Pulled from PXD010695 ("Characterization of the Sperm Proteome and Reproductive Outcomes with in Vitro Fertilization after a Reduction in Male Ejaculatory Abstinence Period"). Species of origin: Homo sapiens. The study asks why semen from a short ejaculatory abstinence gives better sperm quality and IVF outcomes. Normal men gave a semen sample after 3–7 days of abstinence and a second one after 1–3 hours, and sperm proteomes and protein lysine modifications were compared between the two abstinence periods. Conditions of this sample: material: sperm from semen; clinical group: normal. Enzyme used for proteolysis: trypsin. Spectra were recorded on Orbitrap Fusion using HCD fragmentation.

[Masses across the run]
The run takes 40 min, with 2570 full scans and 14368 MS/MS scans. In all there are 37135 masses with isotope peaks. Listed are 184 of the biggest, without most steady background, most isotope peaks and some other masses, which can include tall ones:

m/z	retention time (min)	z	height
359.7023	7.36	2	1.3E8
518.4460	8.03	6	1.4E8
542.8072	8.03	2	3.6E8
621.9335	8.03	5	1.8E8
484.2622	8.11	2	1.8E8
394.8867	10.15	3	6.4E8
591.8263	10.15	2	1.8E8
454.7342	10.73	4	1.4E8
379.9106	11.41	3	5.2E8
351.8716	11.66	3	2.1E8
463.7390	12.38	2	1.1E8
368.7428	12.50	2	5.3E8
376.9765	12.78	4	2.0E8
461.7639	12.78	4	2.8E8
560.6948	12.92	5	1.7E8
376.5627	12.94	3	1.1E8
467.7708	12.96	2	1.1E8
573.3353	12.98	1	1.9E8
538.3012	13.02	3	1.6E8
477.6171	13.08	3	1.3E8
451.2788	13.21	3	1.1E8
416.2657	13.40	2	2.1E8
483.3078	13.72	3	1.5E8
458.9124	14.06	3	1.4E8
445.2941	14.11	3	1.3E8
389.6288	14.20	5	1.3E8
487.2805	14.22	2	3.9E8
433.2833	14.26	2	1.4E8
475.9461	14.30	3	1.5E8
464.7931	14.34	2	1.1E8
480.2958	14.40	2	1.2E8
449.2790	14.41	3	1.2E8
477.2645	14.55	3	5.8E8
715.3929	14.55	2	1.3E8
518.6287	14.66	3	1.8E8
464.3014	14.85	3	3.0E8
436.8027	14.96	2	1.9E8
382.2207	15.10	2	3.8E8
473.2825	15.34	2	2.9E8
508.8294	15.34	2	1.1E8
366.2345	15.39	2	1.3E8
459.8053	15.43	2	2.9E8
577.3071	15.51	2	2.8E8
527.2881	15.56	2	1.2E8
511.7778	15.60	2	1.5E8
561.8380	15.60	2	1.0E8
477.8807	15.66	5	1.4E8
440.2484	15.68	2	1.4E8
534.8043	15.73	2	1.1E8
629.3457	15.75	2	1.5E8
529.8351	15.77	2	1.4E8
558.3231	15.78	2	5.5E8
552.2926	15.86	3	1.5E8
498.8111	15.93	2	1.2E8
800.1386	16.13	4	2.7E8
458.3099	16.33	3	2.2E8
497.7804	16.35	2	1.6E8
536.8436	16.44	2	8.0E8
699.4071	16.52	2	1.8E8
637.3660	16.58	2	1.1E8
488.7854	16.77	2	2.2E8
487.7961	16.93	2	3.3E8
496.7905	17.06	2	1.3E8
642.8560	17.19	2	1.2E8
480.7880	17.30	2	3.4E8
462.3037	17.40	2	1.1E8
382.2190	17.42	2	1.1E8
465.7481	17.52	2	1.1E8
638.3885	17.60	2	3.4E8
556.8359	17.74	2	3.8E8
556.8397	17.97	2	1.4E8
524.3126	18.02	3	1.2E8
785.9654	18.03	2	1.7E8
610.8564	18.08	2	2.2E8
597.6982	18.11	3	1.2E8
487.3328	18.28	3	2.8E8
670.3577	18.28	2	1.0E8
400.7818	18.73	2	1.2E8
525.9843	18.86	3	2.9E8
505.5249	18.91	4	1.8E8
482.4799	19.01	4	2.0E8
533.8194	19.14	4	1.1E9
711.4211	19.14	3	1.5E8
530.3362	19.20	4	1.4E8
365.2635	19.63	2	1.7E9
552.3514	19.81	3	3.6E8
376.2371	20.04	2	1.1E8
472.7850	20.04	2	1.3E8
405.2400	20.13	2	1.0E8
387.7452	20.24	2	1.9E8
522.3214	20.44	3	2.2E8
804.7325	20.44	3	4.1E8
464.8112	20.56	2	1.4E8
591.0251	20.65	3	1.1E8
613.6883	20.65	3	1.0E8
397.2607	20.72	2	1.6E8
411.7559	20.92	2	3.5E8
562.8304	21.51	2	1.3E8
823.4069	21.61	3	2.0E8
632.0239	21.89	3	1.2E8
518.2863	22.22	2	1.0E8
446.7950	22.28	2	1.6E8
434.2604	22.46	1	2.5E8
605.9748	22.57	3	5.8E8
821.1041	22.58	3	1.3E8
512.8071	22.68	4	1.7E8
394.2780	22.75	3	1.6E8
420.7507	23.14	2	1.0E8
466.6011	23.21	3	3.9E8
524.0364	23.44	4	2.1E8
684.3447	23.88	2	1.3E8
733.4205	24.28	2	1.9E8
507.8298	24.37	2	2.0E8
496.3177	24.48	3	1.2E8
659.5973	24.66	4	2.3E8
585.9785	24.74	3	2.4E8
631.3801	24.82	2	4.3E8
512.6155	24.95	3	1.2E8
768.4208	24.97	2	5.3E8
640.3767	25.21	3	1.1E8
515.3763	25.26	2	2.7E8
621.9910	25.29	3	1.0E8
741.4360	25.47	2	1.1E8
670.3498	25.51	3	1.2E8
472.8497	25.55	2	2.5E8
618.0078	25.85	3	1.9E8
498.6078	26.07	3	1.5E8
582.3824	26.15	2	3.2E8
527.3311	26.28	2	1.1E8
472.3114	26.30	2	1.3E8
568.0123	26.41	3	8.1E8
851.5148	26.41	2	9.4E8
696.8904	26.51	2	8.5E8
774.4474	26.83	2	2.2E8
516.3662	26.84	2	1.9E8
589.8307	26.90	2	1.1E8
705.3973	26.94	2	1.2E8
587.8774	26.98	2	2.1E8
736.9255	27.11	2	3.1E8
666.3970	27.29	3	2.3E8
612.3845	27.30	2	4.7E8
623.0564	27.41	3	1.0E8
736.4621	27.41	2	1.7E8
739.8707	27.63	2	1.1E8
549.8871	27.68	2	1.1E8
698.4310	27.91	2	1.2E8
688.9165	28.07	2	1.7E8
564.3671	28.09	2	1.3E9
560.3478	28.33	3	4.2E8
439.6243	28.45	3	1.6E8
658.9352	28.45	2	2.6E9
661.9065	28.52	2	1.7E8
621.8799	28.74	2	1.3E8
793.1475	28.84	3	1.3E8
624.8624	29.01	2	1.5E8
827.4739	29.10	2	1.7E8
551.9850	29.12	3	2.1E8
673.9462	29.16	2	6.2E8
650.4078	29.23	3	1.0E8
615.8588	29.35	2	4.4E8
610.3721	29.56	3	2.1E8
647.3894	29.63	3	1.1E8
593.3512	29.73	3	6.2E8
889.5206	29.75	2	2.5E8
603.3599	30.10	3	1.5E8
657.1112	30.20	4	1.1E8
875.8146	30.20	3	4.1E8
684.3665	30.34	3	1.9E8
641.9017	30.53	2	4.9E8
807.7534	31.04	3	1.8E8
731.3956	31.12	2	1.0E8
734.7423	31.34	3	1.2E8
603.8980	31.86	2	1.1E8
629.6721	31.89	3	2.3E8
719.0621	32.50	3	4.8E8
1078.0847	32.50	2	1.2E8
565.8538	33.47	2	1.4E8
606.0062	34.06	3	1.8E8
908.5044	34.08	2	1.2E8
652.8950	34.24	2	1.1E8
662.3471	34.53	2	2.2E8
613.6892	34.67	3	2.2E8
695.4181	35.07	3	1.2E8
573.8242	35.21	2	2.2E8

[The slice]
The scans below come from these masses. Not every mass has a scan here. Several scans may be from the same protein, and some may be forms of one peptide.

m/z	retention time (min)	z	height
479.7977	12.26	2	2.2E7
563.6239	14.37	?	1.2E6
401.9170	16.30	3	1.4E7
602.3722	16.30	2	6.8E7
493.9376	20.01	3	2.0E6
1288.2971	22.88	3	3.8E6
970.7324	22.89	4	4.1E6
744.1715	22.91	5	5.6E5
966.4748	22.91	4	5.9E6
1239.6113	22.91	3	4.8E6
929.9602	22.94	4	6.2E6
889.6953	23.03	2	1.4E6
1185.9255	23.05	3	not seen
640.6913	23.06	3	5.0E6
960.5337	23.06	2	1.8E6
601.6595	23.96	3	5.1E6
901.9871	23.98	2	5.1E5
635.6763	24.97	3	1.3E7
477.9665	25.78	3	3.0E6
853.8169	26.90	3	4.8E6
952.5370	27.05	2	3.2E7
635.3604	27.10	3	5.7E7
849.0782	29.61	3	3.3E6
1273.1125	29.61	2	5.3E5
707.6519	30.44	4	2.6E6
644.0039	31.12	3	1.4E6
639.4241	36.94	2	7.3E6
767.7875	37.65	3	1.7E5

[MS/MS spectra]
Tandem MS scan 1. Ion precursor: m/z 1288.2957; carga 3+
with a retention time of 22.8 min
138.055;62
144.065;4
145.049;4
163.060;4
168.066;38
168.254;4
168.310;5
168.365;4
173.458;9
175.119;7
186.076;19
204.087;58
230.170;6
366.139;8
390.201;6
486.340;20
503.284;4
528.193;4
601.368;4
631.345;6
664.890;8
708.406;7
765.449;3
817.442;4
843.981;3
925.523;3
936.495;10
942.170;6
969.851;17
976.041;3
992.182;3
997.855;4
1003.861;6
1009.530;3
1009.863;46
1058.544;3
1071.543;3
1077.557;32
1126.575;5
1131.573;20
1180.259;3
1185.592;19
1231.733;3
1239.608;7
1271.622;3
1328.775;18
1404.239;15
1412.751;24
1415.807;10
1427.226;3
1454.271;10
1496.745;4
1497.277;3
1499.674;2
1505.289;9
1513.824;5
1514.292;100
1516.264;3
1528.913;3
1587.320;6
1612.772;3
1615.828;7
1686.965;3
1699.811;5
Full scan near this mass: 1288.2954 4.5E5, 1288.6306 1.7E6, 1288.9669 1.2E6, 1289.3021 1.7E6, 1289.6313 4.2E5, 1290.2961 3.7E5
Likeliest peptide: [TMT6plex]-C[Carbamidomethyl]LQN[Glycan:HexNAc2Hex3Fuc1]ETYSALSPGK[TMT6plex]SEDVVLR, strong, 90%
Source protein: Acrosin-binding protein (ACRBP, Q8NEB7)
Ion assignments: 1514.292: Y1^2; 138.055: HexNAc fragment oxonium; 204.087: HexNAc oxonium; 1009.863: Y1^3; 168.066: HexNAc-2H2O oxonium; 1077.557: Y2^3; 1412.751: Y0^2; 1131.573: Y3^3; 486.340: y4; 186.076: HexNAc-H2O oxonium; 1185.592: Y4^3; 1328.775: y10; 1415.807: y11; 664.890: y10^2; 366.139: HexHexNAc oxonium; 1615.828: Y2^2; 1239.608: Y5^3; 175.119: y1; 708.406: y11^2; 390.201: b1; 230.170: intact tag; 1587.320: Y1+Fuc^2; 942.170: Y0^3; 631.345: b3; 144.065: HexNAc fragment oxonium; 817.442: y7; 528.193: Hex2HexNAc oxonium; 601.368: y5; 503.284: b2; 843.981: y14^2; 1058.544: Y1+Fuc^3; 1686.965: y14; 976.041: y16^2; 925.523: y15^2; 1231.733: y9

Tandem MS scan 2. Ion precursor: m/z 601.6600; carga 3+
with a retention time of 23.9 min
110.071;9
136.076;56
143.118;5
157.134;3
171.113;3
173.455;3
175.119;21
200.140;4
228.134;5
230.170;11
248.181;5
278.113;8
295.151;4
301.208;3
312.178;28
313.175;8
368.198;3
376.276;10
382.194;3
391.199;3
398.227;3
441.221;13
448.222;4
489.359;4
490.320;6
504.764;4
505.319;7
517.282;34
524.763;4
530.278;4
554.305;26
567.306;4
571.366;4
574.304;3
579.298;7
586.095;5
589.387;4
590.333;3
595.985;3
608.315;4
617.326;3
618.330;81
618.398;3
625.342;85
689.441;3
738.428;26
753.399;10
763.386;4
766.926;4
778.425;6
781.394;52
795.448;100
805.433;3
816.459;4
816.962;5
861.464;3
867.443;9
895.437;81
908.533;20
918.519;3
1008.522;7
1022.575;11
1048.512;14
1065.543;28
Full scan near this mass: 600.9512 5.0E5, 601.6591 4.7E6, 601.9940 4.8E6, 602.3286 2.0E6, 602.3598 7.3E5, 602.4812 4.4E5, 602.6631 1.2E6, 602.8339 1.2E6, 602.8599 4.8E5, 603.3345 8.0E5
Likeliest peptide: [TMT6plex]-ATDTYNLGIALEHR, very strong, 99%
Source protein: EF-hand calcium-binding domain-containing protein 3 (EFCAB3, Q8N7B9)
Ion assignments: 795.448: y7; 625.342: y5; 895.437: b6; 618.330: b4; 136.076: imm. Y; 781.394: b5; 517.282: b3; 312.178: y2; 1065.543: b8; 554.305: y4; 738.428: y6; 175.119: y1; 908.533: y8; 1048.512: b8-NH3; 441.221: y3; 230.170: intact tag; 1022.575: y9; 753.399: a5; 110.071: imm. H; 867.443: a6; 278.113: int(YN); 313.175: y5^2; 1008.522: b7; 778.425: y7-NH3; 228.134: int(NL); 143.118: int(LG-CO); 200.140: int(NL-CO); 295.151: y2-NH3; 763.386: b5-H2O; 608.315: y5-NH3; 448.222: int(YNLG); 171.113: int(LG); 590.333: a4; 595.985: p-NH3^3; 301.208: b1; 398.227: y7^2; 391.199: int(YNL)

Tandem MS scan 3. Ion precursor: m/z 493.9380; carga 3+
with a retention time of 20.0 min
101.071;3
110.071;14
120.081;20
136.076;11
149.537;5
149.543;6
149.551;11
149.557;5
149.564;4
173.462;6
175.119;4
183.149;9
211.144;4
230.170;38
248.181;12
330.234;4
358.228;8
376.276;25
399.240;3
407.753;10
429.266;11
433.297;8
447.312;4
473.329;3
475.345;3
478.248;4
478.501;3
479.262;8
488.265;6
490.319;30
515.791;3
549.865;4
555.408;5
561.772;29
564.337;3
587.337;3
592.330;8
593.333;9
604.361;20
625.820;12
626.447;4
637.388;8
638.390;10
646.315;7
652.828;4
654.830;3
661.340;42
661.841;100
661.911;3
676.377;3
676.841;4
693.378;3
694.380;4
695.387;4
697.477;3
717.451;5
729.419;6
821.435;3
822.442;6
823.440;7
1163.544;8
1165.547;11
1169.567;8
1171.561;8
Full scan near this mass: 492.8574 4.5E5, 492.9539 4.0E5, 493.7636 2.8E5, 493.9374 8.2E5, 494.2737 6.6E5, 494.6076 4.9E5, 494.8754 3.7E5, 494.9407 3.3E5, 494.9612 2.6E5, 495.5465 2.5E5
Likeliest peptide: none found

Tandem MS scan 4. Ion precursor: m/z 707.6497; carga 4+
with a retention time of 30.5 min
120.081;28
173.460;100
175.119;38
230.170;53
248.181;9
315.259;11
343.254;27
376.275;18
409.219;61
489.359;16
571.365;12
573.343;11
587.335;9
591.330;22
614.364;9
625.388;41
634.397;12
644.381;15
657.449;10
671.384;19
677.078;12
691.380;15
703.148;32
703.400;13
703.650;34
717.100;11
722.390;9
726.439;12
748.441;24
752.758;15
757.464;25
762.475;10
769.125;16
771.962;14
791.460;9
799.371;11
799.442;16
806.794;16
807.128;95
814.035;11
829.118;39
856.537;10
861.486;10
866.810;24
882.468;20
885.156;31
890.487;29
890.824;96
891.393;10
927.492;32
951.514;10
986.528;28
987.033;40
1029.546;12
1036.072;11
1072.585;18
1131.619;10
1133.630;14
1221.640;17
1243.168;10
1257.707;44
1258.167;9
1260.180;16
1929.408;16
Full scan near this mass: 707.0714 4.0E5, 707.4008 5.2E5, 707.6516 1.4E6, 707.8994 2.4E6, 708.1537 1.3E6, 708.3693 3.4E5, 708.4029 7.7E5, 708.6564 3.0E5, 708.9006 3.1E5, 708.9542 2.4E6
Likeliest peptide: [TMT6plex]-LTEALVAEK[TMT6plex]EK[TMT6plex]EFQDYAR, strong, 95%
Source protein: Cilia- and flagella- associated protein 210 (CFAP210, Q0VFZ6)
Ion assignments: 807.128: b15^3; 409.219: y3; 230.170: intact tag; 987.033: y12^2+i; 829.118: y17^3; 175.119: y1; 703.650: p-NH3^4+i; 703.148: p-H2O^4; 885.156: b17^3; 120.081: imm. F; 986.528: y12^2; 343.254: b1; 757.464: b5; 591.330: y10^3; 644.381: b4; 771.962: b10^2; 703.400: p-NH3^4; 677.078: b12^3; 315.259: a1; 573.343: b3; 799.371: y6; 1036.072: y13^2; 861.486: b16^3; 856.537: b6; 1243.168: y17^2

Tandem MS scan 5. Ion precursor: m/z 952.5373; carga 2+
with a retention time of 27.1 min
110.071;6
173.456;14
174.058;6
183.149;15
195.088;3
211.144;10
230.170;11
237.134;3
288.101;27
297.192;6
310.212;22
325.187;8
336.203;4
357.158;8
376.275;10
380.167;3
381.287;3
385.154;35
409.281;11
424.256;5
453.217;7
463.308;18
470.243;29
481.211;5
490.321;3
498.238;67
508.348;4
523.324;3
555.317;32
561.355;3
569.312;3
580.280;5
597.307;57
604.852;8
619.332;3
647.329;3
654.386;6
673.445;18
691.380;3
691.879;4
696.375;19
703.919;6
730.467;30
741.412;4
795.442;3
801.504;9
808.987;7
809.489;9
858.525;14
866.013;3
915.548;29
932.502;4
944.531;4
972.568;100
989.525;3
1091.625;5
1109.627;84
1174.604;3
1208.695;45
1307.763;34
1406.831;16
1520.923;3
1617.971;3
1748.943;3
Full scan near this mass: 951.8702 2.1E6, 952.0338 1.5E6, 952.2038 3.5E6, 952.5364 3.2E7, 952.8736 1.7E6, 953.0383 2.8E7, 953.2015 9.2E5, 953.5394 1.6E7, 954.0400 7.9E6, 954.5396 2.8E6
Likeliest peptide: [Acetyl]-MNPIVVVHGGGAGPISK[TMT6plex], very strong, 99%
Source protein: Isoaspartyl peptidase/L-asparaginase (ASRGL1, Q7L266)
Ion assignments: 972.568: y9; 1109.627: y10; 498.238: b4; 597.307: b5; 1208.695: y11; 385.154: b3; 1307.763: y12; 555.317: y10^2; 730.467: y5; 470.243: a4; 915.548: y8; 288.101: b2; 310.212: int(PIV); 696.375: b6; 463.308: y2; 673.445: y4; 1406.831: y13; 183.149: int(PI-CO); 858.525: y7; 409.281: int(PIVV); 230.170: intact tag; 211.144: int(PI); 376.275: y1; 809.489: y15^2+i; 801.504: y6; 604.852: y11^2; 357.158: a3; 325.187: int(NPI); 808.987: y15^2; 703.919: y13^2; 654.386: y12^2; 110.071: imm. H; 174.058: b1; 481.211: b4-NH3; 1091.625: y10-H2O; 580.280: b5-NH3; 424.256: int(NPIV); 508.348: int(PIVVV); 336.203: int(VVH); 932.502: b8; 195.088: int(HG); 989.525: b9; 866.013: y16^2; 237.134: int(VH); 1174.604: b12; 795.442: b7; 569.312: a5

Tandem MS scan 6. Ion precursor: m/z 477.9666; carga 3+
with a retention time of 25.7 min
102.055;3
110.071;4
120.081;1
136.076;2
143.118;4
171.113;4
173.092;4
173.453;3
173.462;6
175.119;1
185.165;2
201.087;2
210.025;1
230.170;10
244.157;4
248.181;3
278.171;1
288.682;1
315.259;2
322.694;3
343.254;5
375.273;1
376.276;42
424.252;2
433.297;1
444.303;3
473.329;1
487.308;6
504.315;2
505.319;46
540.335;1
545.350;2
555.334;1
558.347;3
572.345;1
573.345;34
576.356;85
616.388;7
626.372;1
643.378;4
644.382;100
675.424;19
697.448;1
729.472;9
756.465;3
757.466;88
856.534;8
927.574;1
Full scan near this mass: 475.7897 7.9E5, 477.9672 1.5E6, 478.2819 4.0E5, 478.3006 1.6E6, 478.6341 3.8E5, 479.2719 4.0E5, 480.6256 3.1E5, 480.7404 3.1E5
Relative to scan 4, this peptide measures about 1395.69 Da lighter. The peaks in common include scan 4's b1, b3, b4, b5 and b6. Moved by the same mass, divided by the ion's charge: scan 4's y12^2 to 288.682 (y3^2 here).
Likeliest peptide: [TMT6plex]-LTEALVAEK[TMT6plex], very strong, 99%
Source protein: Cilia- and flagella- associated protein 210 (CFAP210, Q0VFZ6)
Ion assignments: 644.382: b4; 757.466: b5; 576.356: y3; 505.319: y2; 376.276: y1; 573.345: b3; 675.424: y4; 230.170: intact tag; 729.472: a5; 856.534: b6; 616.388: a4; 487.308: y2-H2O; 343.254: b1; 173.092: int(EA-CO); 171.113: int(VA); 143.118: int(VA-CO); 244.157: y2-H2O^2; 558.347: y3-H2O; 444.303: b2; 102.055: imm. E; 201.087: int(EA); 545.350: a3; 315.259: a1; 626.372: b4-H2O; 288.682: y3^2; 927.574: b7; 555.334: b3-H2O

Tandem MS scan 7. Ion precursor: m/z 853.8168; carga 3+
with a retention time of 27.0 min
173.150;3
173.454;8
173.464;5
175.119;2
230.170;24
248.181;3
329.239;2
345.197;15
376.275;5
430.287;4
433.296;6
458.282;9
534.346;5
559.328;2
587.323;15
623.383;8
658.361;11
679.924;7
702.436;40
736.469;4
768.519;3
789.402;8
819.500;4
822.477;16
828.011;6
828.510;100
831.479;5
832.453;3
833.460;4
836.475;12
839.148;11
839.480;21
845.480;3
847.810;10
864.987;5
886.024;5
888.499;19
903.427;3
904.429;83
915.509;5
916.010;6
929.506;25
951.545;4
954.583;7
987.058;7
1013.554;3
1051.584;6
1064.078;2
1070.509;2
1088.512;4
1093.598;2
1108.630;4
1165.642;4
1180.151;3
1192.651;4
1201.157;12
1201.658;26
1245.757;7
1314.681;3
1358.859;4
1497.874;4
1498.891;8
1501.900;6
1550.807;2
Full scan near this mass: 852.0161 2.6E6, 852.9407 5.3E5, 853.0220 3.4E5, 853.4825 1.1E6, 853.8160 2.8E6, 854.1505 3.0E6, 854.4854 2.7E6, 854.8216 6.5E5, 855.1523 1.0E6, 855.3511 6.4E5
Likeliest peptide: [TMT6plex]-DIEAMDPSILK[TMT6plex]GEPATGK[TMT6plex], very strong, 99%
Source protein: Vesicle-fusing ATPase (NSF, P46459)
Ion assignments: 828.510: y12^2; 904.429: b6; 702.436: y5; 929.506: b13^2; 230.170: intact tag; 888.499: y7; 345.197: b1; 587.323: b3; 836.475: b11^2; 658.361: b4; 847.810: p-H2O^3; 458.282: b2; 789.402: b5; 623.383: y8^2; 987.058: y15^2; 679.924: y9^2; 1245.757: y8; 1051.584: y16^2; 433.296: y2; 831.479: y6; 534.346: y3; 886.024: y13^2; 864.987: b12^2; 376.275: y1; 1088.512: b8; 951.545: y14^2; 430.287: a2; 819.500: y12-H2O^2; 736.469: y10^2; 1314.681: b10; 768.519: int(PSILK[TMT6plex]); 1013.554: b15^2; 1070.509: b8-H2O; 1064.078: b16^2; 559.328: a3

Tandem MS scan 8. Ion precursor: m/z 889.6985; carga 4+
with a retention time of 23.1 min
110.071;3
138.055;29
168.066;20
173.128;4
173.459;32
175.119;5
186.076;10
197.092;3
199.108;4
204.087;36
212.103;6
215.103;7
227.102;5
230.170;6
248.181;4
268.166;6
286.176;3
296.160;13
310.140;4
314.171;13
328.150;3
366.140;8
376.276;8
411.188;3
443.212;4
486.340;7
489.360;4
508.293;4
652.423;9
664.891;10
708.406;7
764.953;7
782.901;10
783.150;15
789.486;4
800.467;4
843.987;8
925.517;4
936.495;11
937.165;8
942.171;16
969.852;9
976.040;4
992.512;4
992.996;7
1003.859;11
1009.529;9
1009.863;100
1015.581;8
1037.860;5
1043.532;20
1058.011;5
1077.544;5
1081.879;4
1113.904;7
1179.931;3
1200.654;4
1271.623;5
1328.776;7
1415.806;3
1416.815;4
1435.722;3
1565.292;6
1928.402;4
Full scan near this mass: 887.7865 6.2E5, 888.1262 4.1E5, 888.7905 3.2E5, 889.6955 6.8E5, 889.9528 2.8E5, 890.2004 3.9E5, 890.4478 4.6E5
Likeliest peptide: [TMT6plex]-C[Carbamidomethyl]LQN[Glycan:HexNAc2Hex2]ETYSALSPGK[TMT6plex]SEDVVLR at M+1, strong, 90%
Source protein: Acrosin-binding protein (ACRBP, Q8NEB7)
Ion assignments: 1009.863: Y1^3; 204.087: HexNAc oxonium; 138.055: HexNAc fragment oxonium; 168.066: HexNAc-2H2O oxonium; 942.171: Y0^3; 314.171: int(DVV); 186.076: HexNAc-H2O oxonium; 664.891: y10^2; 843.987: y14^2; 366.140: HexHexNAc oxonium; 215.103: int(DV); 1328.776: y10; 486.340: y4; 708.406: y11^2; 764.953: y12^2; 230.170: intact tag; 175.119: y1; 925.517: y15^2; 976.040: y16^2; 800.467: y13^2; 443.212: int(EDVV); 1416.815: y11+i; 1415.806: y11

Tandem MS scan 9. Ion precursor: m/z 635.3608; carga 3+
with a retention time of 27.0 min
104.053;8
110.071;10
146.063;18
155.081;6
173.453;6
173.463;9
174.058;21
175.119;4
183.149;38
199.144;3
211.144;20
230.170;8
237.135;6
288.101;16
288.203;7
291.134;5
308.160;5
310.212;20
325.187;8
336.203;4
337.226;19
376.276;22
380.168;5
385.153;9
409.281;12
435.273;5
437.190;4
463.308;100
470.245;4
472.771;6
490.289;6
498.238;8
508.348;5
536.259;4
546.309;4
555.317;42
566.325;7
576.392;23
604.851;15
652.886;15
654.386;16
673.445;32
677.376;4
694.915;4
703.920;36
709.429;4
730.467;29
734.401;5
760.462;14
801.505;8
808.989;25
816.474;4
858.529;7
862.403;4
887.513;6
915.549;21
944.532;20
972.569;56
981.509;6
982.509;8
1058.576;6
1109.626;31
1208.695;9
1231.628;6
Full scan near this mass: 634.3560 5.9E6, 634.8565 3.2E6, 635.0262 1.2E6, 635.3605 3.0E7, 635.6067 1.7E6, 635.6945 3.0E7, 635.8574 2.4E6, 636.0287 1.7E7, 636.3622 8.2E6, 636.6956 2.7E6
Same neutral mass as scan 5, at another charge and at about the same time. The peaks in common include scan 5's y9, y10, y10^2, y11, y11^2, y12^2, y13^2 and y15^2.
Likeliest peptide: [Acetyl]-MNPIVVVHGGGAGPISK[TMT6plex], very strong, 99%
Source protein: Isoaspartyl peptidase/L-asparaginase (ASRGL1, Q7L266)
Ion assignments: 463.308: y2; 972.569: y9; 555.317: y10^2; 183.149: int(PI-CO); 703.920: y13^2; 673.445: y4; 1109.626: y10; 730.467: y5; 808.989: y15^2; 576.392: y3; 376.276: y1; 174.058: b1; 915.549: y8; 310.212: int(PIV); 211.144: int(PI); 337.226: y4^2; 146.063: a1; 654.386: y12^2; 288.101: b2; 604.851: y11^2; 760.462: y14^2; 409.281: int(PIVV); 110.071: imm. H; 385.153: b3; 1208.695: y11; 104.053: imm. M; 230.170: intact tag; 325.187: int(NPI); 801.505: y6; 498.238: b4; 858.529: y7; 155.081: int(GP); 237.135: int(VH); 1231.628: b13; 508.348: int(PIVVV); 435.273: int(VVVH); 546.309: y10-H2O^2; 336.203: int(VVH); 470.245: a4; 694.915: y13-H2O^2; 199.144: int(VV)

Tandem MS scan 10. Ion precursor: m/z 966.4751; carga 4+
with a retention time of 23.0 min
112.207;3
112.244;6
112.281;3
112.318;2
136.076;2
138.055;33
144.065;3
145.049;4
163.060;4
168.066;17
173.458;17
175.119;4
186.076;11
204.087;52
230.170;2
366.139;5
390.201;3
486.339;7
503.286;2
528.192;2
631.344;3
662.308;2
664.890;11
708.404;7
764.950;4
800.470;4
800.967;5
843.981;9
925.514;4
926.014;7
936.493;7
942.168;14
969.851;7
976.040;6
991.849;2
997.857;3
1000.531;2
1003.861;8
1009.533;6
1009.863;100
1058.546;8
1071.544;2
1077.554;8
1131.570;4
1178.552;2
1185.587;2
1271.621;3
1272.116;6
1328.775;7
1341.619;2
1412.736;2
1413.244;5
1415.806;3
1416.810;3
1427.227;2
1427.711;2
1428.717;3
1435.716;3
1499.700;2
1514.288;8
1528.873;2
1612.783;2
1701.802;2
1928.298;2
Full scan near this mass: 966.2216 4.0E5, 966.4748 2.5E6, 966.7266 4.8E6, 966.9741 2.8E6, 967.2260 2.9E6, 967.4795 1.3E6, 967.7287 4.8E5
Likeliest peptide: [TMT6plex]-C[Carbamidomethyl]LQN[Glycan:HexNAc2Hex3Fuc1]ETYSALSPGK[TMT6plex]SEDVVLR, strong, 90%
Source protein: Acrosin-binding protein (ACRBP, Q8NEB7)
Ion assignments: 1009.863: Y1^3; 204.087: HexNAc oxonium; 138.055: HexNAc fragment oxonium; 168.066: HexNAc-2H2O oxonium; 942.168: Y0^3; 664.890: y10^2; 186.076: HexNAc-H2O oxonium; 843.981: y14^2; 1058.546: Y1+Fuc^3; 1077.554: Y2^3; 1514.288: Y1^2; 926.014: y15^2+i; 708.404: y11^2; 1328.775: y10; 486.339: y4; 976.040: y16^2; 366.139: HexHexNAc oxonium; 800.967: y13^2+i; 925.514: y15^2; 1131.570: Y3^3; 764.950: y12^2; 175.119: y1; 800.470: y13^2; 1416.810: y11+i; 144.065: HexNAc fragment oxonium; 631.344: b3; 1415.806: y11; 390.201: b1; 528.192: Hex2HexNAc oxonium; 230.170: intact tag; 503.286: b2; 1185.587: Y4^3; 136.076: imm. Y

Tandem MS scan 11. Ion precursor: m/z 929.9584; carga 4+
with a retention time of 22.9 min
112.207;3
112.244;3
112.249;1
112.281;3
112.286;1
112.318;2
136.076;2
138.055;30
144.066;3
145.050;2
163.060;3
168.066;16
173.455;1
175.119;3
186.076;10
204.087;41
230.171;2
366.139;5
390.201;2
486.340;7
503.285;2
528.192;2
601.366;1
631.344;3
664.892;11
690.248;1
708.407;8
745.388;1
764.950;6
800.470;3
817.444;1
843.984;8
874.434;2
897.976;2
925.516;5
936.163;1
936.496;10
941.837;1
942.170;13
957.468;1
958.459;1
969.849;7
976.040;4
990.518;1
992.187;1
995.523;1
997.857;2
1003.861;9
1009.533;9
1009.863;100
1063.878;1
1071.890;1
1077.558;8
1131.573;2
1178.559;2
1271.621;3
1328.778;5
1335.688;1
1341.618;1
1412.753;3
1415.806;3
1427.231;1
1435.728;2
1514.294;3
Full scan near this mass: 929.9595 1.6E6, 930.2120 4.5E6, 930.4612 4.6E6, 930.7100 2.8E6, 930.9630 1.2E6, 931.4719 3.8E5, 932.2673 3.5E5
Likeliest peptide: [TMT6plex]-C[Carbamidomethyl]LQN[Glycan:HexNAc2Hex3]ETYSALSPGK[TMT6plex]SEDVVLR, strong, 90%
Source protein: Acrosin-binding protein (ACRBP, Q8NEB7)
Ion assignments: 1009.863: Y1^3; 204.087: HexNAc oxonium; 138.055: HexNAc fragment oxonium; 168.066: HexNAc-2H2O oxonium; 942.170: Y0^3; 664.892: y10^2; 186.076: HexNAc-H2O oxonium; 1077.558: Y2^3; 843.984: y14^2; 708.407: y11^2; 486.340: y4; 764.950: y12^2; 1328.778: y10; 925.516: y15^2; 366.139: HexHexNAc oxonium; 976.040: y16^2; 800.470: y13^2; 175.119: y1; 1415.806: y11; 631.344: b3; 1412.753: Y0^2; 1514.294: Y1^2; 144.066: HexNAc fragment oxonium; 390.201: b1; 503.285: b2; 230.171: intact tag; 136.076: imm. Y; 874.434: b5; 528.192: Hex2HexNAc oxonium; 1131.573: Y3^3; 958.459: b6-NH3; 957.468: b6-H2O; 995.523: b14-H2O^2; 601.366: y5; 745.388: b4; 817.444: y7

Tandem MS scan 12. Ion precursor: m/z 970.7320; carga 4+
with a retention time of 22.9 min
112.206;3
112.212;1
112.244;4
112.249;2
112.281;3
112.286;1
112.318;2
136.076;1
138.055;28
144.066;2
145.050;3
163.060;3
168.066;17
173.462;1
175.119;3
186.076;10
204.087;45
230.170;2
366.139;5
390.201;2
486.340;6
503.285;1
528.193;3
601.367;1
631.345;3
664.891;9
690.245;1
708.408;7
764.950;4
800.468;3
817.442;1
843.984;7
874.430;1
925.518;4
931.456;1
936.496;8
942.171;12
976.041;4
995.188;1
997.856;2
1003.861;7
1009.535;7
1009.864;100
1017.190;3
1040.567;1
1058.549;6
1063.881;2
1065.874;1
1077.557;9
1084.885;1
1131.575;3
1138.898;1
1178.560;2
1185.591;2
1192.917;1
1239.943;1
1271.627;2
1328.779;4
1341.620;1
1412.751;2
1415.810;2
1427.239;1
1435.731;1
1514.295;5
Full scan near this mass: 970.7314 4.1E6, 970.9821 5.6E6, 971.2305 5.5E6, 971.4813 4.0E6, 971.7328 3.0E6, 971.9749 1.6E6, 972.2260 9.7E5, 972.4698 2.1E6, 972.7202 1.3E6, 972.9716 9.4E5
Likeliest peptide: [TMT6plex]-C[Carbamidomethyl]LQNETYSALSPGK[TMT6plex]SEDVVLR plus an N-glycan near 1054 Da; its composition is open, taking the precursor as the M+1 isotope peak, strong, 90%
Source protein: Acrosin-binding protein (ACRBP, Q8NEB7)
Ion assignments: 1009.864: Y1^3; 204.087: HexNAc oxonium; 138.055: HexNAc fragment oxonium; 168.066: HexNAc-2H2O oxonium; 942.171: Y0^3; 186.076: HexNAc-H2O oxonium; 1077.557: Y2^3; 664.891: y10^2; 843.984: y14^2; 708.408: y11^2; 486.340: y4; 366.139: HexHexNAc oxonium; 1514.295: Y1^2; 764.950: y12^2; 925.518: y15^2; 976.041: y16^2; 1328.779: y10; 1131.575: Y3^3; 800.468: y13^2; 175.119: y1; 528.193: Hex2HexNAc oxonium; 631.345: b3; 1415.810: y11; 1412.751: Y0^2; 1185.591: Y4^3; 144.066: HexNAc fragment oxonium; 230.170: intact tag; 390.201: b1; 503.285: b2; 874.430: b5; 1040.567: y17^2; 136.076: imm. Y; 601.367: y5; 817.442: y7

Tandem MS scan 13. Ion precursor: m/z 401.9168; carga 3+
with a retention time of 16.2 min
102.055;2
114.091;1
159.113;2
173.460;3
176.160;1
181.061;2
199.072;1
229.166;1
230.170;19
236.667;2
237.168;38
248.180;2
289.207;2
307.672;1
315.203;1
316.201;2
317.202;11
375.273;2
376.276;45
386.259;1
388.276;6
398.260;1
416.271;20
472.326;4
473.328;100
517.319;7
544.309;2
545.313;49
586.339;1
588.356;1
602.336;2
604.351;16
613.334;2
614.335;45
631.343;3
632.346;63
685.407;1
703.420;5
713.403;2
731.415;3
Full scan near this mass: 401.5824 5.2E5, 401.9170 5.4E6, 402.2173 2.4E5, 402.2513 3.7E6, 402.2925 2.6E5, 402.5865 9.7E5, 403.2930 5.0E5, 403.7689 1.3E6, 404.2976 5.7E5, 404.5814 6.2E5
Likeliest peptide: [TMT6plex]-SVESVPK[TMT6plex], very strong, 99%
Source protein: Alcohol dehydrogenase class-3 (ADH5, P11766)
Ion assignments: 473.328: y2; 632.346: b4; 545.313: b3; 376.276: y1; 614.335: b4-H2O; 237.168: y2^2; 416.271: b2; 230.170: intact tag; 604.351: a4; 317.202: b1; 517.319: a3; 388.276: a2; 703.420: a5; 731.415: b5; 102.055: imm. E; 289.207: a1; 713.403: b5-H2O; 398.260: b2-H2O

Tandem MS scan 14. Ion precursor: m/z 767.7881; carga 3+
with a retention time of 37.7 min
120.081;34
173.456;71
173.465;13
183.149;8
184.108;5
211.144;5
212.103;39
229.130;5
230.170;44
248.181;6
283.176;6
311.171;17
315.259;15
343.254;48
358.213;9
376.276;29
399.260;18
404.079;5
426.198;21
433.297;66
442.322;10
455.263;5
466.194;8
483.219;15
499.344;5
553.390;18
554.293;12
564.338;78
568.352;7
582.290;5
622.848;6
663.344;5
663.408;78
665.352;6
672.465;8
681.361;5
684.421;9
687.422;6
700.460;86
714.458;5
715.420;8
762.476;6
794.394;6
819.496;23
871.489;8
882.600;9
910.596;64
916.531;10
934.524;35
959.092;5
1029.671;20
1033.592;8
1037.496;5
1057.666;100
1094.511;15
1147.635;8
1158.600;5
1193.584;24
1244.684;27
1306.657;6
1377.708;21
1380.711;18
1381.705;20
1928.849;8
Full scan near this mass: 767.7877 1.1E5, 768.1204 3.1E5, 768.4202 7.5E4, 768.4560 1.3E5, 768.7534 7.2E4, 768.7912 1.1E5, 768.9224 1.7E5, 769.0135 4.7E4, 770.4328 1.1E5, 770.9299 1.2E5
Likeliest peptide: [TMT6plex]-IPIFPLFPNVDGVVMGK[TMT6plex], very strong, 99%
Source protein: EF-hand calcium-binding domain-containing protein 3 (EFCAB3, Q8N7B9)
Ion assignments: 1057.666: b7; 700.460: b4; 663.408: y4; 564.338: y3; 433.297: y2; 910.596: b6; 343.254: b1; 230.170: intact tag; 212.103: int(PN); 934.524: y7; 120.081: imm. F; 376.276: y1; 1244.684: y10; 819.496: y6; 426.198: int(PNVD); 1029.671: a7; 553.390: b3; 311.171: int(PNV); 483.219: int(PNVDG); 315.259: a1; 358.213: int(PIF); 882.600: a6; 183.149: int(PI-CO); 715.420: int(PIFPLF); 672.465: a4; 1147.635: y9; 1033.592: y8; 568.352: int(PIFPL); 622.848: y10^2; 762.476: y5; 211.144: int(PI); 184.108: int(PN-CO); 455.263: int(PIFP); 582.290: int(PNVDGV)

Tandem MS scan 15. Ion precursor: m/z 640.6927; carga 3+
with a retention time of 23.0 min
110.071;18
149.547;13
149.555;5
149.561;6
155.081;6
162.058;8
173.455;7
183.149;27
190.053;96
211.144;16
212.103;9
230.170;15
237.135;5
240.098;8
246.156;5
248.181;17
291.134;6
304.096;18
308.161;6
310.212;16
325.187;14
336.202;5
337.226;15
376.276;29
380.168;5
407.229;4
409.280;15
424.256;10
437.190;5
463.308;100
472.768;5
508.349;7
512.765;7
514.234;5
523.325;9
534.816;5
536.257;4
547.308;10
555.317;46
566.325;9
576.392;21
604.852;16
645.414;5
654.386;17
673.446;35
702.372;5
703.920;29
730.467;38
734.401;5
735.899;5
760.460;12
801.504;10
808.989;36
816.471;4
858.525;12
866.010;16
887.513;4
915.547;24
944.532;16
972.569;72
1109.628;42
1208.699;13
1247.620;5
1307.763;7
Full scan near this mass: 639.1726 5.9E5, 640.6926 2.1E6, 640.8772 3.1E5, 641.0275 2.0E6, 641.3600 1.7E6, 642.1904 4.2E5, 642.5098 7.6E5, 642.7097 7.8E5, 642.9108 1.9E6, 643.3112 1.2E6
Against scan 9, the neutral mass is about 16.00 Da heavier. The peaks in common include that scan's y10, y10^2, y11, y11^2, y12^2, y13^2, y14^2 and y15^2. Moved by the same mass: scan 9's b1 to 190.053, b2 to 304.096, b4 to 514.234, b13 to 1247.620.
Likeliest peptide: [Acetyl]-M[Oxidation]NPIVVVHGGGAGPISK[TMT6plex], very strong, 99%
Source protein: Isoaspartyl peptidase/L-asparaginase (ASRGL1, Q7L266)
Ion assignments: 463.308: y2; 190.053: b1; 972.569: y9; 555.317: y10^2; 1109.628: y10; 730.467: y5; 808.989: y15^2; 673.446: y4; 376.276: y1; 703.920: y13^2; 183.149: int(PI-CO); 915.547: y8; 576.392: y3; 304.096: b2; 110.071: imm. H; 654.386: y12^2; 310.212: int(PIV); 211.144: int(PI); 866.010: y16^2; 604.852: y11^2; 230.170: intact tag; 409.280: int(PIVV); 337.226: y4^2; 325.187: int(NPI); 1208.699: y11; 760.460: y14^2; 858.525: y7; 424.256: int(NPIV); 801.504: y6; 212.103: int(NP); 240.098: b2-CH4SO; 162.058: a1; 508.349: int(PIVVV); 1307.763: y12; 155.081: int(GP); 514.234: b4; 336.202: int(VVH); 237.135: int(VH); 1247.620: b13

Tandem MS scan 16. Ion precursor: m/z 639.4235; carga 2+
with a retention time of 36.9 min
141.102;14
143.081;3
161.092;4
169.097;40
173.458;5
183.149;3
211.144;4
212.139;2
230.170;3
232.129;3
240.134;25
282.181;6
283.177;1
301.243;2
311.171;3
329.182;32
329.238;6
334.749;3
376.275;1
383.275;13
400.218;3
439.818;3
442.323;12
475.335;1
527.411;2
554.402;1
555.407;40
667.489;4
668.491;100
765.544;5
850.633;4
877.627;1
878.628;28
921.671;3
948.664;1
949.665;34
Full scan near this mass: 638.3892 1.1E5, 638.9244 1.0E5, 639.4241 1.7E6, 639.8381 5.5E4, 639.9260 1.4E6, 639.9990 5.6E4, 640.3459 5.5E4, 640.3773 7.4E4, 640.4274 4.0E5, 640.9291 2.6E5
Likeliest peptide: [TMT6plex]-VLLLPLAPAAA, very strong, 99%
Source protein: Acrosin-binding protein (ACRBP, Q8NEB7)
Ion assignments: 668.491: b4; 169.097: int(AP); 555.407: b3; 949.665: b7; 329.182: y4; 878.628: b6; 240.134: int(APA); 141.102: int(AP-CO); 442.323: b2; 329.238: b1; 282.181: int(PLA); 765.544: b5; 211.144: int(LP); 850.633: a6; 161.092: y2; 311.171: y4-H2O; 232.129: y3; 183.149: int(LP-CO); 921.671: a7; 230.170: intact tag; 400.218: y5; 143.081: y2-H2O; 527.411: a3; 301.243: a1

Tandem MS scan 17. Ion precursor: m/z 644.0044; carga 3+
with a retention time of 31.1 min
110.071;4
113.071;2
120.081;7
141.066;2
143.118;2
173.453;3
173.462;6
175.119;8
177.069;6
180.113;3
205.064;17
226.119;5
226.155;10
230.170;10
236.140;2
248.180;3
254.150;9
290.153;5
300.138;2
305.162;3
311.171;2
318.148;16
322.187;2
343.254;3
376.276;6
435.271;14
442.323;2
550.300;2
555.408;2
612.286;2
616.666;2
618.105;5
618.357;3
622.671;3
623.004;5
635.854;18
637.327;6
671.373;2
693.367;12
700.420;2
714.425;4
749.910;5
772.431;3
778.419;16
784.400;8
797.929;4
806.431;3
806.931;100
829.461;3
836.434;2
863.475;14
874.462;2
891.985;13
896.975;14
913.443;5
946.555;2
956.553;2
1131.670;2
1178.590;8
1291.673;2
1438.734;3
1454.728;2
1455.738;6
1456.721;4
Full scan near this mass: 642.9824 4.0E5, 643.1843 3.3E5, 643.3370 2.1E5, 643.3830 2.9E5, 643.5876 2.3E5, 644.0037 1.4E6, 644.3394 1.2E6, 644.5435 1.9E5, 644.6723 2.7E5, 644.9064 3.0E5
Likeliest peptide: M[Oxidation]GIGGLDK[TMT6plex]EFSDIFR, very strong, 99%
Source protein: Vesicle-fusing ATPase (NSF, P46459)
Ion assignments: 806.931: y12^2; 635.854: y8^2; 205.064: b2; 778.419: y11^2; 318.148: b3; 863.475: y13^2; 435.271: y3; 891.985: y14^2; 693.367: y9^2; 230.170: intact tag; 254.150: b3-CH4SO; 175.119: y1; 784.400: y6; 120.081: imm. F; 177.069: a2; 637.327: y5; 290.153: a3; 749.910: y10^2; 623.004: p-CH4SO^3+i; 913.443: y7; 797.929: y12-H2O^2; 305.162: y2-NH3; 622.671: p-CH4SO^3; 141.066: b2-CH4SO; 322.187: y2; 550.300: y4; 300.138: b3-H2O; 311.171: b4-CH4SO

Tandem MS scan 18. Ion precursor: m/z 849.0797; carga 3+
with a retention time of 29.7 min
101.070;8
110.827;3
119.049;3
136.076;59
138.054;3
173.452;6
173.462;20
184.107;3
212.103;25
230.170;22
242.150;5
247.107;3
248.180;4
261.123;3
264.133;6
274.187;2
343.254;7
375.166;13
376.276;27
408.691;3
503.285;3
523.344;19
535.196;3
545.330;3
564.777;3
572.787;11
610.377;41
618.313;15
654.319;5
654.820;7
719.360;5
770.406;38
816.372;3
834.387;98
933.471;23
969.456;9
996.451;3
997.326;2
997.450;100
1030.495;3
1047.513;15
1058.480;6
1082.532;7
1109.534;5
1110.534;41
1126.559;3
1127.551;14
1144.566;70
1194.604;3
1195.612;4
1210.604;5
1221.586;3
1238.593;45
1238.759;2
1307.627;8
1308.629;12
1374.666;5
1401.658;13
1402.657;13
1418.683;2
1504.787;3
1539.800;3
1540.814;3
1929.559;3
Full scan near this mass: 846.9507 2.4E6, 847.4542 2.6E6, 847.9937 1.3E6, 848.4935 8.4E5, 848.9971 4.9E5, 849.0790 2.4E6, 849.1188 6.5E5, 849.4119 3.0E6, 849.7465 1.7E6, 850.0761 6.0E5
Likeliest peptide: [TMT6plex]-IC[Carbamidomethyl]DTDYIQYPNYC[Carbamidomethyl]SFK[TMT6plex], very strong, 99%
Source protein: Acrosin-binding protein (ACRBP, Q8NEB7)
Ion assignments: 997.450: b6; 834.387: b5; 1144.566: y7; 136.076: imm. Y; 1238.593: b8; 1110.534: b7; 610.377: y3; 770.406: y4; 376.276: y1; 212.103: int(PN); 933.471: y5; 230.170: intact tag; 523.344: y2; 1047.513: y6; 618.313: b3; 375.166: int(YPN); 1402.657: b9+i; 1401.658: b9; 1308.629: y8+i; 572.787: y7^2; 969.456: a6; 101.070: imm. Q; 1307.627: y8; 343.254: b1; 654.820: y8^2+i; 1082.532: a7; 1210.604: a8; 654.319: y8^2; 719.360: b4; 242.150: int(IQ); 261.123: int(YP); 1030.495: y6-NH3; 184.107: int(PN-CO); 503.285: b2; 816.372: b5-H2O; 535.196: int(PNYC[Carbamidomethyl]); 1126.559: y7-H2O

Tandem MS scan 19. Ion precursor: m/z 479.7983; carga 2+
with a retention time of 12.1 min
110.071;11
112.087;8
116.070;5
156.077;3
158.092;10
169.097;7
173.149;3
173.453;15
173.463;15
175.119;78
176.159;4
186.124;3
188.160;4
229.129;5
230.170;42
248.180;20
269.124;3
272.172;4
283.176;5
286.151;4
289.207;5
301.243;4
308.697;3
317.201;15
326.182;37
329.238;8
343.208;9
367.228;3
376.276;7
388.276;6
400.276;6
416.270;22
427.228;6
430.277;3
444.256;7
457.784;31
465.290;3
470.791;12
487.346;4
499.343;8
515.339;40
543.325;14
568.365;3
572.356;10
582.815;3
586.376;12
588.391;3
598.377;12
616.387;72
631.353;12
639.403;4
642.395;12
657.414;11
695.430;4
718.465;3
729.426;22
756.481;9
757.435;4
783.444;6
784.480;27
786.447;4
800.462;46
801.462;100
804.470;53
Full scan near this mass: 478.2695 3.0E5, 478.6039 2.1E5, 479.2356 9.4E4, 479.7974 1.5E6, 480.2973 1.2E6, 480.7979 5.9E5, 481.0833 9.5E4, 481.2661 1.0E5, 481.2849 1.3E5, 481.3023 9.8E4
Likeliest peptide: [TMT6plex]-SVVTPAR, very strong, 99%
Source protein: Uromodulin (UMOD, P07911) (or a close relative)
Ion assignments: 175.119: y1; 616.387: b4; 230.170: intact tag; 515.339: b3; 326.182: y3-NH3; 784.480: b6; 416.270: b2; 317.201: b1; 543.325: y5; 470.791: p-H2O^2; 598.377: b4-H2O; 642.395: y6; 158.092: y1-NH3; 343.208: y3; 756.481: a6; 112.087: imm. R-NH3; 444.256: y4; 169.097: int(PA); 388.276: a2; 427.228: y4-NH3; 229.129: y2-NH3; 289.207: a1; 487.346: a3; 695.430: b5-H2O; 588.391: a4
Probable co-eluting peptide: [TMT6plex]-VAVSAQR (2+), giving 400.276: b2; 499.343: b3; 586.376: b4; 631.353: y6; 657.414: b5

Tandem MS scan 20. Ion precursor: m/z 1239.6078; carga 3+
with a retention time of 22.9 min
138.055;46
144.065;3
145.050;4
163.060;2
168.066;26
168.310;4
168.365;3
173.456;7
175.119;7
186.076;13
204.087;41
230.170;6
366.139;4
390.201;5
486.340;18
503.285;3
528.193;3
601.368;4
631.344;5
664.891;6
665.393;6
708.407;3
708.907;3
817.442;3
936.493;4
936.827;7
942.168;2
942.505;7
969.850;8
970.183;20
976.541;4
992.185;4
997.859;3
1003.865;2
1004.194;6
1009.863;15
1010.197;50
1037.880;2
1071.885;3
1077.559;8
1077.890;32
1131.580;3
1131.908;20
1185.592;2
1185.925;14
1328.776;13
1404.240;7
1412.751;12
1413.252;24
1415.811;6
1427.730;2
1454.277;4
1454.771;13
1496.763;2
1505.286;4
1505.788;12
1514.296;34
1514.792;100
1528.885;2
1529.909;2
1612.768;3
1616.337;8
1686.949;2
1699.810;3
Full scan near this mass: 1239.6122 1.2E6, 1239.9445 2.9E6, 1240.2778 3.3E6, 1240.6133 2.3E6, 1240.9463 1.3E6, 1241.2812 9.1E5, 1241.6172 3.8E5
Likeliest peptide: [TMT6plex]-C[Carbamidomethyl]LQN[Glycan:HexNAc2Hex3]ETYSALSPGK[TMT6plex]SEDVVLR, strong, 90%
Source protein: Acrosin-binding protein (ACRBP, Q8NEB7)
Ion assignments: 1514.792: Y1^2+i; 1010.197: Y1^3+i; 138.055: HexNAc fragment oxonium; 204.087: HexNAc oxonium; 1514.296: Y1^2; 168.066: HexNAc-2H2O oxonium; 1413.252: Y0^2+i; 486.340: y4; 1009.863: Y1^3; 1328.776: y10; 186.076: HexNAc-H2O oxonium; 1412.751: Y0^2; 1077.559: Y2^3; 175.119: y1; 942.505: Y0^3+i; 230.170: intact tag; 665.393: y10^2+i; 1415.811: y11; 664.891: y10^2; 390.201: b1; 631.344: b3; 366.139: HexHexNAc oxonium; 601.368: y5; 708.907: y11^2+i; 817.442: y7; 1131.580: Y3^3; 144.065: HexNAc fragment oxonium; 503.285: b2; 708.407: y11^2; 528.193: Hex2HexNAc oxonium; 942.168: Y0^3; 1185.592: Y4^3; 1528.885: y12; 1686.949: y14

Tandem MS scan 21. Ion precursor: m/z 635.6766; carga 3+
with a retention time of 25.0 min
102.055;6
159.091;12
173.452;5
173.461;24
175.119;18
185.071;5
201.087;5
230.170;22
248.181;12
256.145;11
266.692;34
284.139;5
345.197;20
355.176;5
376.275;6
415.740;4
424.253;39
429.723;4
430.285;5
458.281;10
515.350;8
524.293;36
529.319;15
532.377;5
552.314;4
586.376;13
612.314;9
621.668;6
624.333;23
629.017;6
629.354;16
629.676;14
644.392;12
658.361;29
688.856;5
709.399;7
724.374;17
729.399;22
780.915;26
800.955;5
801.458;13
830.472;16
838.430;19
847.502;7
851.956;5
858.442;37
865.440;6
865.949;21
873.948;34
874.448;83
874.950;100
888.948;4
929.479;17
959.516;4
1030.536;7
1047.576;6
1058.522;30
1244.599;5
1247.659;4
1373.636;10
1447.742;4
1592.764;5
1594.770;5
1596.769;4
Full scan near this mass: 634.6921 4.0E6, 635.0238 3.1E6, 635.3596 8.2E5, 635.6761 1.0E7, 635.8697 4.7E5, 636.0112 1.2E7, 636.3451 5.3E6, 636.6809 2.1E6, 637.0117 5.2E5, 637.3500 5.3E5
Likeliest peptide: [TMT6plex]-DIAEAEAEWEK[TMT6plex]R, very strong, 99%
Source protein: Cilia- and flagella- associated protein 210 (CFAP210, Q0VFZ6)
Ion assignments: 424.253: y4^2; 858.442: b6; 524.293: y6^2; 266.692: y2^2; 1058.522: b8; 658.361: b4; 780.915: y11^2; 624.333: y8^2; 230.170: intact tag; 729.399: b5; 865.949: b11^2; 345.197: b1; 175.119: y1; 724.374: y10^2; 929.479: b7; 830.472: y4-NH3; 529.319: b3; 629.676: p-H2O^3; 644.392: y3-NH3; 159.091: imm. W; 1373.636: b10; 458.281: b2; 515.350: y2-NH3; 847.502: y4; 1047.576: y6; 102.055: imm. E; 201.087: int(AE); 430.285: a2; 532.377: y2; 1244.599: b9; 688.856: y9^2; 415.740: y4-NH3^2; 959.516: y5-NH3; 1247.659: y8; 1447.742: y10

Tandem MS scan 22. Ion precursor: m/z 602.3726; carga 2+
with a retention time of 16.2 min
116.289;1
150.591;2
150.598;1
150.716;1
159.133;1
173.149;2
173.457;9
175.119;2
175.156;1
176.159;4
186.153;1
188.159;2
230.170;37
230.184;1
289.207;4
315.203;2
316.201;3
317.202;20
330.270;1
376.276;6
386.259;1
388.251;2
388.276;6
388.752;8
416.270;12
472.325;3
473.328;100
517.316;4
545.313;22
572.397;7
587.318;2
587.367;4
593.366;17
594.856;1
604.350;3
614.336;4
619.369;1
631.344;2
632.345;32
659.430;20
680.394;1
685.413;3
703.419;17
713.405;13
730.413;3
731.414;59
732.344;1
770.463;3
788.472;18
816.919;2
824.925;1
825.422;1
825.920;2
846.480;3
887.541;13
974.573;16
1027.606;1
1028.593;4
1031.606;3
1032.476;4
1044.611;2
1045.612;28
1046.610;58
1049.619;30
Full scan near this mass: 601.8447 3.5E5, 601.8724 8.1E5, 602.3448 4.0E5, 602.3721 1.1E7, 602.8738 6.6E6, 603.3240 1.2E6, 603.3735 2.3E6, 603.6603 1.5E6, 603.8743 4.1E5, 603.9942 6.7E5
Same neutral mass as scan 13, in a different charge state and at about the same time. The peaks in common include scan 13's b1, b2, b3, b4, b5, y1 and y2.
Likeliest peptide: [TMT6plex]-SVESVPK[TMT6plex], very strong, 99%
Source protein: Alcohol dehydrogenase class-3 (ADH5, P11766)
Ion assignments: 473.328: y2; 731.414: b5; 230.170: intact tag; 632.345: b4; 545.313: b3; 659.430: y4; 317.202: b1; 788.472: y5; 593.366: p-H2O^2; 703.419: a5; 713.405: b5-H2O; 887.541: y6; 416.270: b2; 572.397: y3; 376.276: y1; 388.276: a2; 614.336: b4-H2O; 517.316: a3; 289.207: a1; 604.350: a4; 770.463: y5-H2O

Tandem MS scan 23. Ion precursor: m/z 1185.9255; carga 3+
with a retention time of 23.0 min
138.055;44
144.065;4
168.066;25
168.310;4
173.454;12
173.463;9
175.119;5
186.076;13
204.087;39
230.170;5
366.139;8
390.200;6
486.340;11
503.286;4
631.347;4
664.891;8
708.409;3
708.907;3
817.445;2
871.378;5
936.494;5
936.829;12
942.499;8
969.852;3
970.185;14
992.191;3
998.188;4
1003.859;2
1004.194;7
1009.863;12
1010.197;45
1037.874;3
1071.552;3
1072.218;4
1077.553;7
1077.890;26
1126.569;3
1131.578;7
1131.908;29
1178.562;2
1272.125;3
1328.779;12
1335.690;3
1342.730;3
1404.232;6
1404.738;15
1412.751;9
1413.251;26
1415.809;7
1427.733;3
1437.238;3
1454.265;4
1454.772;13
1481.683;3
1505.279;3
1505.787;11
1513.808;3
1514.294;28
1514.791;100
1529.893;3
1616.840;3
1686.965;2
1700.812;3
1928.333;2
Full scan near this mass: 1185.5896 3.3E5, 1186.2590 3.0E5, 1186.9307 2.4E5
Likeliest peptide: [TMT6plex]-C[Carbamidomethyl]LQN[Glycan:HexNAc2Hex2]ETYSALSPGK[TMT6plex]SEDVVLR at M+1, strong, 90%
Source protein: Acrosin-binding protein (ACRBP, Q8NEB7)
Ion assignments: 1514.791: Y1^2+i; 1010.197: Y1^3+i; 138.055: HexNAc fragment oxonium; 204.087: HexNAc oxonium; 1131.908: Y3^3+i; 1514.294: Y1^2; 1077.890: Y2^3+i; 1413.251: Y0^2+i; 168.066: HexNAc-2H2O oxonium; 186.076: HexNAc-H2O oxonium; 1328.779: y10; 1009.863: Y1^3; 486.340: y4; 1412.751: Y0^2; 366.139: HexHexNAc oxonium; 664.891: y10^2; 1415.809: y11; 1131.578: Y3^3; 1077.553: Y2^3; 390.200: b1; 175.119: y1; 230.170: intact tag; 144.065: HexNAc fragment oxonium; 631.347: b3; 503.286: b2; 708.907: y11^2+i; 708.409: y11^2; 1686.965: y14; 817.445: y7

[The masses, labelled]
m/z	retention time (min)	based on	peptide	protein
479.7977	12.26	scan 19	[TMT6plex]-SVVTPAR	UMOD (or a close relative)
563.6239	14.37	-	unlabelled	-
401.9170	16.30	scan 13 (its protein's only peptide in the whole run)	[TMT6plex]-SVESVPK[TMT6plex]	ADH5 (rests on one peptide)
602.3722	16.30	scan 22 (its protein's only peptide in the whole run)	[TMT6plex]-SVESVPK[TMT6plex]	ADH5 (rests on one peptide)
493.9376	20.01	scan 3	unlabelled	-
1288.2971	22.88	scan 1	[TMT6plex]-C[Carbamidomethyl]LQN[Glycan:HexNAc2Hex3Fuc1]ETYSALSPGK[TMT6plex]SEDVVLR	ACRBP
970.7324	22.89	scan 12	[TMT6plex]-C[Carbamidomethyl]LQNETYSALSPGK[TMT6plex]SEDVVLR with an N-glycan of about 1054 Da, composition not settled, taking the precursor as the M+1 isotope peak	ACRBP
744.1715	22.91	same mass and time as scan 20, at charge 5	[TMT6plex]-C[Carbamidomethyl]LQN[Glycan:HexNAc2Hex3]ETYSALSPGK[TMT6plex]SEDVVLR	ACRBP
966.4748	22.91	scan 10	[TMT6plex]-C[Carbamidomethyl]LQN[Glycan:HexNAc2Hex3Fuc1]ETYSALSPGK[TMT6plex]SEDVVLR	ACRBP
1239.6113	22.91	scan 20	[TMT6plex]-C[Carbamidomethyl]LQN[Glycan:HexNAc2Hex3]ETYSALSPGK[TMT6plex]SEDVVLR	ACRBP
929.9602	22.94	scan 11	[TMT6plex]-C[Carbamidomethyl]LQN[Glycan:HexNAc2Hex3]ETYSALSPGK[TMT6plex]SEDVVLR	ACRBP
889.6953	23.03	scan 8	[TMT6plex]-C[Carbamidomethyl]LQN[Glycan:HexNAc2Hex2]ETYSALSPGK[TMT6plex]SEDVVLR at M+1	ACRBP
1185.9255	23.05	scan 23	[TMT6plex]-C[Carbamidomethyl]LQN[Glycan:HexNAc2Hex2]ETYSALSPGK[TMT6plex]SEDVVLR at M+1	ACRBP
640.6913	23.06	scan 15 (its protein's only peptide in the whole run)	[Acetyl]-M[Oxidation]NPIVVVHGGGAGPISK[TMT6plex]	ASRGL1 (rests on one peptide)
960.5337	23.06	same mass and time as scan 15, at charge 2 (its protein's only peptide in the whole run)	[Acetyl]-M[Oxidation]NPIVVVHGGGAGPISK[TMT6plex]	ASRGL1 (rests on one peptide)
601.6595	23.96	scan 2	[TMT6plex]-ATDTYNLGIALEHR	EFCAB3
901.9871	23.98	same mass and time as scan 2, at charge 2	[TMT6plex]-ATDTYNLGIALEHR	EFCAB3
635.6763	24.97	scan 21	[TMT6plex]-DIAEAEAEWEK[TMT6plex]R	CFAP210
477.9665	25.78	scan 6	[TMT6plex]-LTEALVAEK[TMT6plex]	CFAP210
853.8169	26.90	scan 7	[TMT6plex]-DIEAMDPSILK[TMT6plex]GEPATGK[TMT6plex]	NSF
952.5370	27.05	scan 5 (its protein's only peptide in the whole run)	[Acetyl]-MNPIVVVHGGGAGPISK[TMT6plex]	ASRGL1 (rests on one peptide)
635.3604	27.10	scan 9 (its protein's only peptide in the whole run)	[Acetyl]-MNPIVVVHGGGAGPISK[TMT6plex]	ASRGL1 (rests on one peptide)
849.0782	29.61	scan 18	[TMT6plex]-IC[Carbamidomethyl]DTDYIQYPNYC[Carbamidomethyl]SFK[TMT6plex]	ACRBP
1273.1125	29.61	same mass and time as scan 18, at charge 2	[TMT6plex]-IC[Carbamidomethyl]DTDYIQYPNYC[Carbamidomethyl]SFK[TMT6plex]	ACRBP
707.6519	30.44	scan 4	[TMT6plex]-LTEALVAEK[TMT6plex]EK[TMT6plex]EFQDYAR	CFAP210
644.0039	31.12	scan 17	M[Oxidation]GIGGLDK[TMT6plex]EFSDIFR	NSF
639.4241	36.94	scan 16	[TMT6plex]-VLLLPLAPAAA	ACRBP
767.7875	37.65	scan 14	[TMT6plex]-IPIFPLFPNVDGVVMGK[TMT6plex]	EFCAB3

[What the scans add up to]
- Scans 1, 8, 10, 11, 12, 16, 18, 20 and 23: 3 peptides of Acrosin-binding protein (ACRBP, Q8NEB7). These scans cover residues 15-25, 476-491 and 509-529 of its 543 residues.
- Scans 2 and 14: 2 peptides of EF-hand calcium-binding domain-containing protein 3 (EFCAB3, Q8N7B9). These scans cover residues 240-256 and 334-347 of its 438 residues.
- Scans 4, 6 and 21: 3 peptides of Cilia- and flagella- associated protein 210 (CFAP210, Q0VFZ6). These scans cover residues 351-362 and 459-476 of its 552 residues.
- Scans 7 and 17: 2 peptides of Vesicle-fusing ATPase (NSF, P46459). These scans cover residues 151-168 and 218-232 of its 744 residues.